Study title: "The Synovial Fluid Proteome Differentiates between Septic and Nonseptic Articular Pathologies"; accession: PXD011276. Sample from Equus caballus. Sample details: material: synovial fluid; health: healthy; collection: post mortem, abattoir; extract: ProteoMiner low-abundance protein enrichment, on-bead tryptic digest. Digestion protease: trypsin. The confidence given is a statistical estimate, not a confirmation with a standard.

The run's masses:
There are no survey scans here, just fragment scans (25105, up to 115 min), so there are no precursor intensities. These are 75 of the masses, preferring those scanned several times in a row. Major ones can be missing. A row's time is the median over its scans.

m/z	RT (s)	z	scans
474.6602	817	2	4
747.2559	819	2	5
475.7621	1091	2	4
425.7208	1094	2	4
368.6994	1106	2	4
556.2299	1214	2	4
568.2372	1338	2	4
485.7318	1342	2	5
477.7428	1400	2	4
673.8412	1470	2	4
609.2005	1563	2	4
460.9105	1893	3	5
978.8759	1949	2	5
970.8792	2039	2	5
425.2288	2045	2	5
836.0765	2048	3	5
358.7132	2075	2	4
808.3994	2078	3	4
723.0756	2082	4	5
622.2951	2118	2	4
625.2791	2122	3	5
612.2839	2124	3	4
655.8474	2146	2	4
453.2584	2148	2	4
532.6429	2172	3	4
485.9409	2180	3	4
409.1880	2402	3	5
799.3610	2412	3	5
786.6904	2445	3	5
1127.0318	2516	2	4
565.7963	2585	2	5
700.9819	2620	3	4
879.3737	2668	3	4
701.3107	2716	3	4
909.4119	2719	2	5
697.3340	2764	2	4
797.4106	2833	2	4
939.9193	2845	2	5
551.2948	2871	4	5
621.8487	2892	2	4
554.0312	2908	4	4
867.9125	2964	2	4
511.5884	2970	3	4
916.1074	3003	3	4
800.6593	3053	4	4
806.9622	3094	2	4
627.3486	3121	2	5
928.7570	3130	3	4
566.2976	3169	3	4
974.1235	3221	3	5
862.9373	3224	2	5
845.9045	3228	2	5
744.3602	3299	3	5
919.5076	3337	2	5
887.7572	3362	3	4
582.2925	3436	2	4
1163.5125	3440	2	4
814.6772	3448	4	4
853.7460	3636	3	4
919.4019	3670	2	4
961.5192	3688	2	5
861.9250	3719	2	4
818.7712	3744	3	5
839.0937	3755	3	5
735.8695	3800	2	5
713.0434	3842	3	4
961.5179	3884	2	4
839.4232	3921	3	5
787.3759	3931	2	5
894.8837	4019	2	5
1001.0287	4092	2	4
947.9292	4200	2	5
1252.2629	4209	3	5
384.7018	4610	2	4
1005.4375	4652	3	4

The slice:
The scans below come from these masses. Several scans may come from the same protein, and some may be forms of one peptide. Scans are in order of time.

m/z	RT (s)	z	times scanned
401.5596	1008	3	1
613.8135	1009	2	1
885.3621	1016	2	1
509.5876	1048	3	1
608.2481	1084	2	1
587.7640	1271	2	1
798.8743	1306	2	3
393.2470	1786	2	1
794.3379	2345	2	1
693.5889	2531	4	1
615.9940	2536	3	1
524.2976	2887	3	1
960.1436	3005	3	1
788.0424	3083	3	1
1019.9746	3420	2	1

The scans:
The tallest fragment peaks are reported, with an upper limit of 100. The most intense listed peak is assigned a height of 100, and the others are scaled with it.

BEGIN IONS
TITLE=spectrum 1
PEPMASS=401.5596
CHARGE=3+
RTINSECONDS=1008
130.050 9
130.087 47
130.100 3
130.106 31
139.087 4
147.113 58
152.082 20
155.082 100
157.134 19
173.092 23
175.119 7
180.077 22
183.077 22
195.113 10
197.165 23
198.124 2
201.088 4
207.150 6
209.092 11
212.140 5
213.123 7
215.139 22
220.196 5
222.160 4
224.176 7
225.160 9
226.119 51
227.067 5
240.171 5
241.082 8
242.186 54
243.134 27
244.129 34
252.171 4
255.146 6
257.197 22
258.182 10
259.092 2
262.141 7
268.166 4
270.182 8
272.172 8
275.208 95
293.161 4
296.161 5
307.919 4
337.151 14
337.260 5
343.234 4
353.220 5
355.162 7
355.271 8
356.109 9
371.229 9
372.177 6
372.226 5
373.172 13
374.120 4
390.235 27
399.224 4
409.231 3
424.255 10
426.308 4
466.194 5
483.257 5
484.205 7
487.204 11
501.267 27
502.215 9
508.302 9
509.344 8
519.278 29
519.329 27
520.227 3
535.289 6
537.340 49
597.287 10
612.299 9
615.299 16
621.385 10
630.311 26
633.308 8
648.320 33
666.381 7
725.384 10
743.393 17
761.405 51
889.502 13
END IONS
Peptide: EALKLEEDKK
Conf.: 0.99
Fragment assignments: 147.113 = y1+ +K, 275.208 = y2+ +K, 390.235 = y3+ +D, 519.278 = y4+ +E, 648.320 = y5+ +E, 761.405 = y6+ +L, 889.502 = y7+ +K, 201.088 = b2+ +EA, 130.087 = y1-NH3+, 257.197 = y2-H2O+, 258.182 = y2-NH3+, 372.226 = y3-H2O+, 501.267 = y4-H2O+, 630.311 = y5-H2O+, 743.393 = y6-H2O+, 183.077 = b2-H2O+, 296.161 = b3-H2O+, 424.255 = b4-H2O+, 213.123 = b4-NH3++, 537.340 = b5-H2O+, 666.381 = b6-H2O+, 173.092 = a2+, 215.139 = int LE-CO, 241.082 = int EE-H2O, 242.186 = int LK, 243.134 = int LE, 244.129 = int DK, 259.092 = int EE, 353.220 = int KLE-H2O, 355.162 = int EDK-H2O, 355.271 = int LKL, 356.109 = int EED-H2O, 371.229 = int KLE, 372.177 = int LEE, 373.172 = int EDK, 374.120 = int EED, 426.308 = int ALKL, 487.204 = int LEED, 502.215 = int EEDK

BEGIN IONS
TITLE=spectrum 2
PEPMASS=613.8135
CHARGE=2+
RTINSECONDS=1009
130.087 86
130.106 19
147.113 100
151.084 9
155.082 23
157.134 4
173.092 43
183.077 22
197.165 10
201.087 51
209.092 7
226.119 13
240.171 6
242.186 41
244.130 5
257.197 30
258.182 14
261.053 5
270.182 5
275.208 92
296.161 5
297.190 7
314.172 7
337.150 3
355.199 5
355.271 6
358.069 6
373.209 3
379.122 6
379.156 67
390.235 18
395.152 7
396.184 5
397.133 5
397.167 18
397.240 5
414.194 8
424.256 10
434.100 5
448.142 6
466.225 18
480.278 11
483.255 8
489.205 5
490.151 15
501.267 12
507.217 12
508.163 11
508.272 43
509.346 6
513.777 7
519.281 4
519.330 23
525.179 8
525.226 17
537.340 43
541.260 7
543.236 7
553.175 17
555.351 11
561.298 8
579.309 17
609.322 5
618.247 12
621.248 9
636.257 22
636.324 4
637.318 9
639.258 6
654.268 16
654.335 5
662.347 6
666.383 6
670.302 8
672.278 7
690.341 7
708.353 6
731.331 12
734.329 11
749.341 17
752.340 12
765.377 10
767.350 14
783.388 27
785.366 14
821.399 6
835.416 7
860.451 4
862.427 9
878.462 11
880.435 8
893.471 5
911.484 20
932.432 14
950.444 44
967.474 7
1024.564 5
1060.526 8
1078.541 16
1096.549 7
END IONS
Against scan 1, the neutral mass is about 23.96 Da heavier. The peaks in common include scan 1's b2+, y1+, y2+, y3+ and y4+. Shifted by that mass: scan 1's y5+ to 672.278, y6+ to 785.366.
Peptide: EALKLEEDKK with an aluminium ion in place of three protons (+23.958 Da); the site is not settled
Conf.: 0.90
Fragment assignments: 147.113 = y1+ +K, 275.208 = y2+ +K, 390.235 = y3+ +D, 519.281 = y4+ +E, 672.278 = y5+ +E[Cation:Al], 785.366 = y6+ +L, 513.777 = y8++ +LK, 201.087 = b2+ +EA, 314.172 = b3+ +L, 555.351 = b5+ +KL, 708.353 = b6+ +E[Cation:Al], 130.087 = y1-NH3+, 257.197 = y2-H2O+, 258.182 = y2-NH3+, 373.209 = y3-NH3+, 501.267 = y4-H2O+, 654.268 = y5-H2O+, 767.350 = y6-H2O+, 183.077 = b2-H2O+, 296.161 = b3-H2O+, 424.256 = b4-H2O+, 537.340 = b5-H2O+, 690.341 = b6-H2O+, 173.092 = a2+, 355.271 = int LKL, 508.272 = int LKLE[Cation:Al]

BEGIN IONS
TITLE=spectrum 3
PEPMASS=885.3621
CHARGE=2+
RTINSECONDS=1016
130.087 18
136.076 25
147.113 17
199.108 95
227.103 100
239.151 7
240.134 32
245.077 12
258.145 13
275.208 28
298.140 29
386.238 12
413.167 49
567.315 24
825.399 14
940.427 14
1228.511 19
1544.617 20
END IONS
Peptide: PEADEC[Carbamidomethyl]QDEEYEKK
Conf.: 0.99
Fragment assignments: 147.113 = y1+ +K, 275.208 = y2+ +K, 567.315 = y4+ +YE, 825.399 = y6+ +EE, 940.427 = y7+ +D, 1228.511 = y9+ +C[Carbamidomethyl]Q, 227.103 = b2+ +PE, 298.140 = b3+ +A, 413.167 = b4+ +D, 130.087 = y1-NH3+, 386.238 = y3-H2O+, 199.108 = a2+, 240.134 = int EK-H2O, 245.077 = int DE, 258.145 = int EK, 136.076 = immonium Y

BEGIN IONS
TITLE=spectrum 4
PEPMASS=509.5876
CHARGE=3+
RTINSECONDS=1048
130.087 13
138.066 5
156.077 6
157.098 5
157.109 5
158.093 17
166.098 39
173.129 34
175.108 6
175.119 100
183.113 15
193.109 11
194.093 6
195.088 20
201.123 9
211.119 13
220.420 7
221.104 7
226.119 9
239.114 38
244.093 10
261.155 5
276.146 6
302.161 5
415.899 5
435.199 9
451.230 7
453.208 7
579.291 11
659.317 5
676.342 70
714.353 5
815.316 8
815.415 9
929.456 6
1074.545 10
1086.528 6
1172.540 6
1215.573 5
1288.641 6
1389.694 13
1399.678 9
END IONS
Peptide: HTVDQNRPGAFER
Conf.: 0.99
Fragment assignments: 175.119 = y1+ +R, 451.230 = y3+ +FE, 226.119 = y3++, 579.291 = y5+ +GA, 676.342 = y6+ +P, 1074.545 = y9+ +QNR, 1288.641 = y11+ +VD, 1389.694 = y12+ +T, 239.114 = b2+ +HT, 453.208 = b4+ +VD, 157.109 = y1-H2O+, 158.093 = y1-NH3+, 659.317 = y6-NH3+, 815.415 = y7-NH3+, 929.456 = y8-NH3+, 1172.540 = y10-NH3+, 221.104 = b2-H2O+, 435.199 = b4-H2O+, 211.119 = a2+, 173.129 = int TV-CO, 183.113 = int TV-H2O, 201.123 = int TV, 244.093 = int DQ

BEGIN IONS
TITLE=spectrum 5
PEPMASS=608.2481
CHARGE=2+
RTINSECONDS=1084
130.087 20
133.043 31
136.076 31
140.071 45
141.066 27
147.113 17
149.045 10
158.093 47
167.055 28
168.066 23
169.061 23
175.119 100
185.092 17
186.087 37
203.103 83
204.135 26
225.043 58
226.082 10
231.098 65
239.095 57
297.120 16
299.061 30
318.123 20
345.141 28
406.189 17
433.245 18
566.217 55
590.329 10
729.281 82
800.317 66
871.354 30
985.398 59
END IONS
Peptide: TENAAYC[Carbamidomethyl]AC[Carbamidomethyl]R
Conf.: 0.99
Fragment assignments: 175.119 = y1+ +R, 406.189 = y3+ +AC[Carbamidomethyl], 566.217 = y4+ +C[Carbamidomethyl], 729.281 = y5+ +Y, 800.317 = y6+ +A, 871.354 = y7+ +A, 985.398 = y8+ +N, 231.098 = b2+ +TE, 345.141 = b3+ +N, 158.093 = y1-NH3+, 318.123 = y2-NH3+, 203.103 = a2+, 186.087 = int NA, 133.043 = immonium C(cam), 136.076 = immonium Y

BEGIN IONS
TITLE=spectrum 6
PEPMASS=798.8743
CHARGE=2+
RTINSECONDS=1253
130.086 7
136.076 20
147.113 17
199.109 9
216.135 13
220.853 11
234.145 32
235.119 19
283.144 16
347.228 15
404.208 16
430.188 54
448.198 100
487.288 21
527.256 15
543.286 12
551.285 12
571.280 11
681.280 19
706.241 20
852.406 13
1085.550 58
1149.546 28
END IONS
Peptide: FYHPEKEDGM[Oxidation]LSK
Conf.: 0.90
Fragment assignments: 147.113 = y1+ +K, 234.145 = y2+ +S, 347.228 = y3+ +L, 551.285 = y5+ +GM[Oxidation], 1149.546 = y10+, 448.198 = b3+ +FYH, 130.086 = y1-NH3+, 216.135 = y2-H2O+, 487.288 = y5-CH4SO+, 1085.550 = y10-CH4SO+, 430.188 = b3-H2O+, 283.144 = a2+, 235.119 = int HP, 136.076 = immonium Y

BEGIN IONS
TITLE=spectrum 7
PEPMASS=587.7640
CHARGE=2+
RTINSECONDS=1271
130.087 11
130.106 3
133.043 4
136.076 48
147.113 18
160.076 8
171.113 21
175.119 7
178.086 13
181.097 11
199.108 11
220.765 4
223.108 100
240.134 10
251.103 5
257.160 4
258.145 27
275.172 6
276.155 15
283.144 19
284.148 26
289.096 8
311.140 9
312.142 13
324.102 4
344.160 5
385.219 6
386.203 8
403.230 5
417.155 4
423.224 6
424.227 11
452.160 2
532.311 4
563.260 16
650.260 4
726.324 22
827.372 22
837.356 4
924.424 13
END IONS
Peptide: SYPTYC[Carbamidomethyl]QQK
Conf.: 0.99
Fragment assignments: 147.113 = y1+ +K, 275.172 = y2+ +Q, 403.230 = y3+ +Q, 563.260 = y4+ +C[Carbamidomethyl], 726.324 = y5+ +Y, 827.372 = y6+ +T, 924.424 = y7+ +P, 251.103 = b2+ +SY, 130.087 = y1-NH3+, 257.160 = y2-H2O+, 258.145 = y2-NH3+, 385.219 = y3-H2O+, 386.203 = y3-NH3+, 223.108 = a2+, 171.113 = int PT-CO, 181.097 = int PT-H2O, 199.108 = int PT, 289.096 = int C[Carbamidomethyl]Q, 324.102 = int YC[Carbamidomethyl], 417.155 = int C[Carbamidomethyl]QQ, 452.160 = int YC[Carbamidomethyl]Q, 650.260 = int PTYC[Carbamidomethyl]Q, 133.043 = immonium C(cam), 136.076 = immonium Y

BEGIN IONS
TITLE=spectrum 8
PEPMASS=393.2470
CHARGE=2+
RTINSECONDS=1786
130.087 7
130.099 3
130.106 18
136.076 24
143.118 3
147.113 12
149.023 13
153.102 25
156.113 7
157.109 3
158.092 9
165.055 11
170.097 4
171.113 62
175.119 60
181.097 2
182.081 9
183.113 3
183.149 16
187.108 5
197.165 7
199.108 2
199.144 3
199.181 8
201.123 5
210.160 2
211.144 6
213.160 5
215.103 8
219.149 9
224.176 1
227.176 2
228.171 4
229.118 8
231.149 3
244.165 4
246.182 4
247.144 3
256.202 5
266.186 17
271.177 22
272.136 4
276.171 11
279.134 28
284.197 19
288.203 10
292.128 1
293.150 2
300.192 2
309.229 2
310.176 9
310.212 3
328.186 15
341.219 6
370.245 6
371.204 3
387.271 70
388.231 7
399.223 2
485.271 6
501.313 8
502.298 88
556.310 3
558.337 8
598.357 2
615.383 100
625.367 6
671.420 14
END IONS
Peptide: AVLQNLK
Conf.: 0.60
Fragment assignments: 147.113 = y1+ +K, 502.298 = y4+ +QNL, 615.383 = y5+ +L, 171.113 = b2+ +AV, 284.197 = b3+ +L, 130.087 = y1-NH3+, 485.271 = y4-NH3+, 598.357 = y5-NH3+, 153.102 = b2-H2O+, 266.186 = b3-H2O+, 143.118 = a2+, 256.202 = a3+, 213.160 = int VL, 341.219 = int VLQ

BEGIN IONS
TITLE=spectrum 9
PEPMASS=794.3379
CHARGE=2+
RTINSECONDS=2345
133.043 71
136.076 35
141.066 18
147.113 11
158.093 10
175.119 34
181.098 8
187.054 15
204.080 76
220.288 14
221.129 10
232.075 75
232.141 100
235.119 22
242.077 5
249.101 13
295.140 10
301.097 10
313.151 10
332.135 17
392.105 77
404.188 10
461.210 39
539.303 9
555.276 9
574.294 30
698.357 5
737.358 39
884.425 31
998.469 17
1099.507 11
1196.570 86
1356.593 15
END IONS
Peptide: C[Carbamidomethyl]AC[Carbamidomethyl]PTNFYLGGDGR
Conf.: 0.99
Fragment assignments: 175.119 = y1+ +R, 232.141 = y2+ +G, 404.188 = y4+ +GD, 461.210 = y5+ +G, 574.294 = y6+ +L, 737.358 = y7+ +Y, 884.425 = y8+ +F, 998.469 = y9+ +N, 1099.507 = y10+ +T, 1196.570 = y11+ +P, 1356.593 = y12+ +C[Carbamidomethyl], 232.075 = b2+ +C[Carbamidomethyl]A, 392.105 = b3+ +C[Carbamidomethyl], 158.093 = y1-NH3+, 133.043 = a1+, 204.080 = a2+, 295.140 = int PTN-H2O, 313.151 = int PTN, 136.076 = immonium Y

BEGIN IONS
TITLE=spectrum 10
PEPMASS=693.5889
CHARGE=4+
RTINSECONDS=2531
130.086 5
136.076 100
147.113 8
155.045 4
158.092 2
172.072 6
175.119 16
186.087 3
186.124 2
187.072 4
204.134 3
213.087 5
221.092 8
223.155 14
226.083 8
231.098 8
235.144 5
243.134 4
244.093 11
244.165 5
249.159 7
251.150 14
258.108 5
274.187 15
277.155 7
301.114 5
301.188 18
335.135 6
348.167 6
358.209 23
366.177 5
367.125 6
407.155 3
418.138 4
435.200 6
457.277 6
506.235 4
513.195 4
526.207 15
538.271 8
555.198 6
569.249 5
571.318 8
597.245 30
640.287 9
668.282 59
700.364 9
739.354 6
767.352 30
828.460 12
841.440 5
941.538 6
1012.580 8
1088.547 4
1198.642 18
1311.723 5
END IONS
Peptide: HIDC[Carbamidomethyl]AAVYGNETEIGEALKENVGPGK
Conf.: 0.99
Fragment assignments: 147.113 = y1+ +K, 204.134 = y2+ +G, 301.188 = y3+ +P, 358.209 = y4+ +G, 457.277 = y5+ +V, 571.318 = y6+ +N, 700.364 = y7+ +E, 828.460 = y8+ +K, 941.538 = y9+ +L, 1012.580 = y10+ +A, 1198.642 = y12+ +GE, 1311.723 = y13+ +I, 251.150 = b2+ +HI, 366.177 = b3+ +D, 526.207 = b4+ +C[Carbamidomethyl], 597.245 = b5+ +A, 668.282 = b6+ +A, 767.352 = b7+ +V, 130.086 = y1-NH3+, 186.124 = y2-H2O+, 348.167 = b3-H2O+, 223.155 = a2+, 569.249 = a5+, 640.287 = a6+, 739.354 = a7+, 172.072 = int GN, 187.072 = int GE, 213.087 = int ET-H2O, 221.092 = int YG, 226.083 = int NE-H2O, 231.098 = int ET, 243.134 = int EI, 244.093 = int NE, 258.108 = int GEA, 301.114 = int GNE, 335.135 = int YGN, 418.138 = int DC[Carbamidomethyl]AA, 136.076 = immonium Y

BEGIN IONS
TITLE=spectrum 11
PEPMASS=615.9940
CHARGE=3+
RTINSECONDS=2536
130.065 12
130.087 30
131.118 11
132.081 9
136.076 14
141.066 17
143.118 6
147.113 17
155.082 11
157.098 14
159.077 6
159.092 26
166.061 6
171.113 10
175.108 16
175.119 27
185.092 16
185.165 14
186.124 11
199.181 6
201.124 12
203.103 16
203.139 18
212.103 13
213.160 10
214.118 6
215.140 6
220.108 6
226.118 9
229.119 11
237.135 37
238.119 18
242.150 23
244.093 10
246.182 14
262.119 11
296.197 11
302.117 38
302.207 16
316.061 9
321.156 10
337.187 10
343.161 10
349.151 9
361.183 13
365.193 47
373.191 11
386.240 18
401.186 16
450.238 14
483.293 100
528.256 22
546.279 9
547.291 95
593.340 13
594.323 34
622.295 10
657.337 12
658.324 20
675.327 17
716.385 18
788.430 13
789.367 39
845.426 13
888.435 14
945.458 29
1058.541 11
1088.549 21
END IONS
Peptide: VHQYFNVGLIQPGM[Oxidation]VK
Conf.: 0.99
Fragment assignments: 147.113 = y1+ +K, 246.182 = y2+ +V, 450.238 = y4+ +GM[Oxidation], 547.291 = y5+ +P, 788.430 = y7+ +IQ, 237.135 = b2+ +VH, 365.193 = b3+ +Q, 528.256 = b4+ +Y, 675.327 = b5+ +F, 789.367 = b6+ +N, 888.435 = b7+ +V, 945.458 = b8+ +G, 1058.541 = b9+ +L, 130.087 = y1-NH3+, 386.240 = y4-CH4SO+, 483.293 = y5-CH4SO+, 658.324 = y6-NH3+, 302.117 = int PGM[Oxidation], 401.186 = int PGM[Oxidation]V, 136.076 = immonium Y

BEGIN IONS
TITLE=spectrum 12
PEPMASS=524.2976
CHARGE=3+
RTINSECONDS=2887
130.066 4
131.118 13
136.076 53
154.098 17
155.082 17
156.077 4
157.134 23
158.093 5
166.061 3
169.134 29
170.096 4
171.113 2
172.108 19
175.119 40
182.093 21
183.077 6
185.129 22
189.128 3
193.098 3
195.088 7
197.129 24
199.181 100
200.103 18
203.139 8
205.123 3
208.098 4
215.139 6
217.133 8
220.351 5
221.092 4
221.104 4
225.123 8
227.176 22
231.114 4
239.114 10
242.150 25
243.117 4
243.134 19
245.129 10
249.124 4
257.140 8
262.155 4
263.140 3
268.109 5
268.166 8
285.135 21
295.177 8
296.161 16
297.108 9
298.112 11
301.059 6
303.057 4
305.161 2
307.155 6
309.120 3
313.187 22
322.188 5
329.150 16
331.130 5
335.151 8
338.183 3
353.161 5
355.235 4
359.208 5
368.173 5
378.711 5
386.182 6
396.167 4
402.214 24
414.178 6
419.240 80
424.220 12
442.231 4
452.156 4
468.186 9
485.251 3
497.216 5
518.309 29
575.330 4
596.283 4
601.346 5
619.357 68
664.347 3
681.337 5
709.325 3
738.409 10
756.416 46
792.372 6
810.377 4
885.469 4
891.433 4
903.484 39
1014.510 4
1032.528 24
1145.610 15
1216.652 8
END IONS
Peptide: ILQALEFHTVPFR
Conf.: 0.99
Fragment assignments: 175.119 = y1+ +R, 322.188 = y2+ +F, 419.240 = y3+ +P, 518.309 = y4+ +V, 619.357 = y5+ +T, 756.416 = y6+ +H, 378.711 = y6++, 903.484 = y7+ +F, 1032.528 = y8+ +E, 1145.610 = y9+ +L, 1216.652 = y10+ +A, 227.176 = b2+ +IL, 355.235 = b3+ +Q, 158.093 = y1-NH3+, 305.161 = y2-NH3+, 402.214 = y3-NH3+, 601.346 = y5-H2O+, 738.409 = y6-H2O+, 885.469 = y7-H2O+, 1014.510 = y8-H2O+, 664.347 = y11-NH3++, 199.181 = a2+, 157.134 = int AL-CO, 169.134 = int VP-CO, 172.108 = int QA-CO, 185.129 = int AL, 197.129 = int VP, 200.103 = int QA, 215.139 = int LE-CO, 217.133 = int PF-CO, 221.104 = int HT-H2O, 225.123 = int LE-H2O, 239.114 = int HT, 242.150 = int LQ, 243.134 = int LE, 245.129 = int PF, 257.140 = int FH-CO, 285.135 = int FH, 313.187 = int LQA, 338.183 = int HTV, 368.173 = int FHT-H2O, 386.182 = int FHT, 396.167 = int EFH-H2O, 414.178 = int EFH, 442.231 = int QALE, 485.251 = int FHTV

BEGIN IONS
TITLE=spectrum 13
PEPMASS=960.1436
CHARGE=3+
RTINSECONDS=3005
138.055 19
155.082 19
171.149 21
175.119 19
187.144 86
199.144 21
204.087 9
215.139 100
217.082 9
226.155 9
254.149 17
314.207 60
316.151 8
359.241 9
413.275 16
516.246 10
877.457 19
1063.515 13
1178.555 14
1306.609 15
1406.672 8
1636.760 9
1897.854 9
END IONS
Peptide: TIVVVDTPGVFDTEVQDADTC[Carbamidomethyl]KEIAR
Conf.: 0.90
Fragment assignments: 175.119 = y1+ +R, 359.241 = y3+ +IA, 877.457 = y7+, 1063.515 = y9+ +AD, 1178.555 = y10+ +D, 1306.609 = y11+ +Q, 1897.854 = y16+, 215.139 = b2+ +TI, 314.207 = b3+ +V, 413.275 = b4+ +V, 187.144 = a2+, 155.082 = int PG, 171.149 = int VV-CO, 199.144 = int VV, 217.082 = int DT, 254.149 = int PGV, 316.151 = int VDT, 516.246 = int PGVFD

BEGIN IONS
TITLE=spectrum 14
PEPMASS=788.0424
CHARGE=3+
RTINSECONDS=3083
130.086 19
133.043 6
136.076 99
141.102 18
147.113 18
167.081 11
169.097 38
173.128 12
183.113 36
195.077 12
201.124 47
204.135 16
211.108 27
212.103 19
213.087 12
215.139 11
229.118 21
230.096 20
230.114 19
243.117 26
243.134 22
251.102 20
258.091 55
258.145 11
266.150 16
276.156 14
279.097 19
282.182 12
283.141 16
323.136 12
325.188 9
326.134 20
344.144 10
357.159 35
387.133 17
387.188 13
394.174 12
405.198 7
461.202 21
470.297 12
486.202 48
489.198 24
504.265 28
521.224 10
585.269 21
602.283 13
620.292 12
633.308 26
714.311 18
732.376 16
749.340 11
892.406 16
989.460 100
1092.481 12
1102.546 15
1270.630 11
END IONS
Peptide: EVDYLETQNPALPC[Carbamidomethyl]VEVEEK
Conf.: 0.99
Fragment assignments: 147.113 = y1+ +K, 276.156 = y2+ +E, 405.198 = y3+ +E, 504.265 = y4+ +V, 633.308 = y5+ +E, 732.376 = y6+ +V, 892.406 = y7+ +C[Carbamidomethyl], 989.460 = y8+ +P, 1102.546 = y9+ +L, 1270.630 = y11+ +PA, 229.118 = b2+ +EV, 344.144 = b3+ +D, 620.292 = b5+ +YL, 749.340 = b6+ +E, 1092.481 = b9+ +TQN, 130.086 = y1-NH3+, 258.145 = y2-H2O+, 387.188 = y3-H2O+, 211.108 = b2-H2O+, 326.134 = b3-H2O+, 489.198 = b4-H2O+, 602.283 = b5-H2O+, 201.124 = a2+, 141.102 = int PA-CO, 169.097 = int PA, 212.103 = int NP, 215.139 = int LE-CO, 230.096 = int PC[Carbamidomethyl]-CO, 230.114 = int TQ, 243.134 = int LE, 251.102 = int DY-CO, 258.091 = int PC[Carbamidomethyl], 279.097 = int DY, 282.182 = int PAL, 283.141 = int NPA, 357.159 = int PC[Carbamidomethyl]V, 486.202 = int PC[Carbamidomethyl]VE, 521.224 = int DYLE, 585.269 = int PC[Carbamidomethyl]VEV, 714.311 = int PC[Carbamidomethyl]VEVE, 133.043 = immonium C(cam), 136.076 = immonium Y

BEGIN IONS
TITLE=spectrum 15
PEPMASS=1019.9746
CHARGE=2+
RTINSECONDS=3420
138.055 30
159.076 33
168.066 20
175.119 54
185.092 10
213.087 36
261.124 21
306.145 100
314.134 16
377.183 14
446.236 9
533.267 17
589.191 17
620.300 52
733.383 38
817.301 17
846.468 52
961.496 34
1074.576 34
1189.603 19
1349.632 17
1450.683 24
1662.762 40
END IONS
Peptide: TGFAPDTC[Carbamidomethyl]DLDLLSSGVDR
Conf.: 0.99
Fragment assignments: 175.119 = y1+ +R, 446.236 = y4+ +GVD, 533.267 = y5+ +S, 620.300 = y6+ +S, 733.383 = y7+ +L, 846.468 = y8+ +L, 961.496 = y9+ +D, 1074.576 = y10+ +L, 1189.603 = y11+ +D, 1349.632 = y12+ +C[Carbamidomethyl], 1450.683 = y13+ +T, 1662.762 = y15+ +PD, 159.076 = b2+ +TG, 306.145 = b3+ +F, 377.183 = b4+ +A, 185.092 = int PD-CO, 213.087 = int PD, 314.134 = int PDT, 589.191 = int PDTC[Carbamidomethyl]D

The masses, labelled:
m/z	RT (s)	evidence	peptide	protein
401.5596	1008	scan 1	EALKLEEDKK	Complement C3 (A0A9L0RG95)
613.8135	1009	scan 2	EALKLEEDKK, carrying an aluminium ion in place of three protons (+23.958 Da) at an undetermined site	Complement C3 (A0A9L0RG95)
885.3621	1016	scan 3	PEADEC[Carbamidomethyl]QDEEYEKK	Complement C3 (A0A9L0RG95)
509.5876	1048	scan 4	HTVDQNRPGAFER	LRP1
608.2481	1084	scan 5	TENAAYC[Carbamidomethyl]AC[Carbamidomethyl]R	LRP1
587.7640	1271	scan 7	SYPTYC[Carbamidomethyl]QQK	CFI
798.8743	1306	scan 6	FYHPEKEDGM[Oxidation]LSK	Complement C3 (A0A9L0RG95)
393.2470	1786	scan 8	AVLQNLK (uncertain)	-
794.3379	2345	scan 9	C[Carbamidomethyl]AC[Carbamidomethyl]PTNFYLGGDGR	LRP1
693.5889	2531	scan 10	HIDC[Carbamidomethyl]AAVYGNETEIGEALKENVGPGK	AKR1A1
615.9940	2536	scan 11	VHQYFNVGLIQPGM[Oxidation]VK	Complement C3 (A0A9L0RG95)
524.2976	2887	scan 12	ILQALEFHTVPFR	LGALS3BP
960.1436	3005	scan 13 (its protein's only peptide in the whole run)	TIVVVDTPGVFDTEVQDADTC[Carbamidomethyl]KEIAR	AIG1-type G domain-containing protein (F7BTI3) (rests on one peptide)
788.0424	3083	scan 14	EVDYLETQNPALPC[Carbamidomethyl]VEVEEK	OLFML3
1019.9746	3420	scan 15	TGFAPDTC[Carbamidomethyl]DLDLLSSGVDR	Complement C3 (A0A9L0RG95)

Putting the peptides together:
- Scans 1, 2, 3, 6, 11 and 15: 5 peptides of Complement C3 (C3, A0A9L0RG95). These scans cover residues 1482-1500, 1536-1551, 1565-1577, 1665-1674 and 1705-1718 of its 1736 residues.
- Scans 4, 5 and 9: 3 peptides of Prolow-density lipoprotein receptor-related protein 1 (LRP1, F6PMY4). These scans cover residues 2327-2339, 3332-3345 and 3818-3827 of its 4561 residues.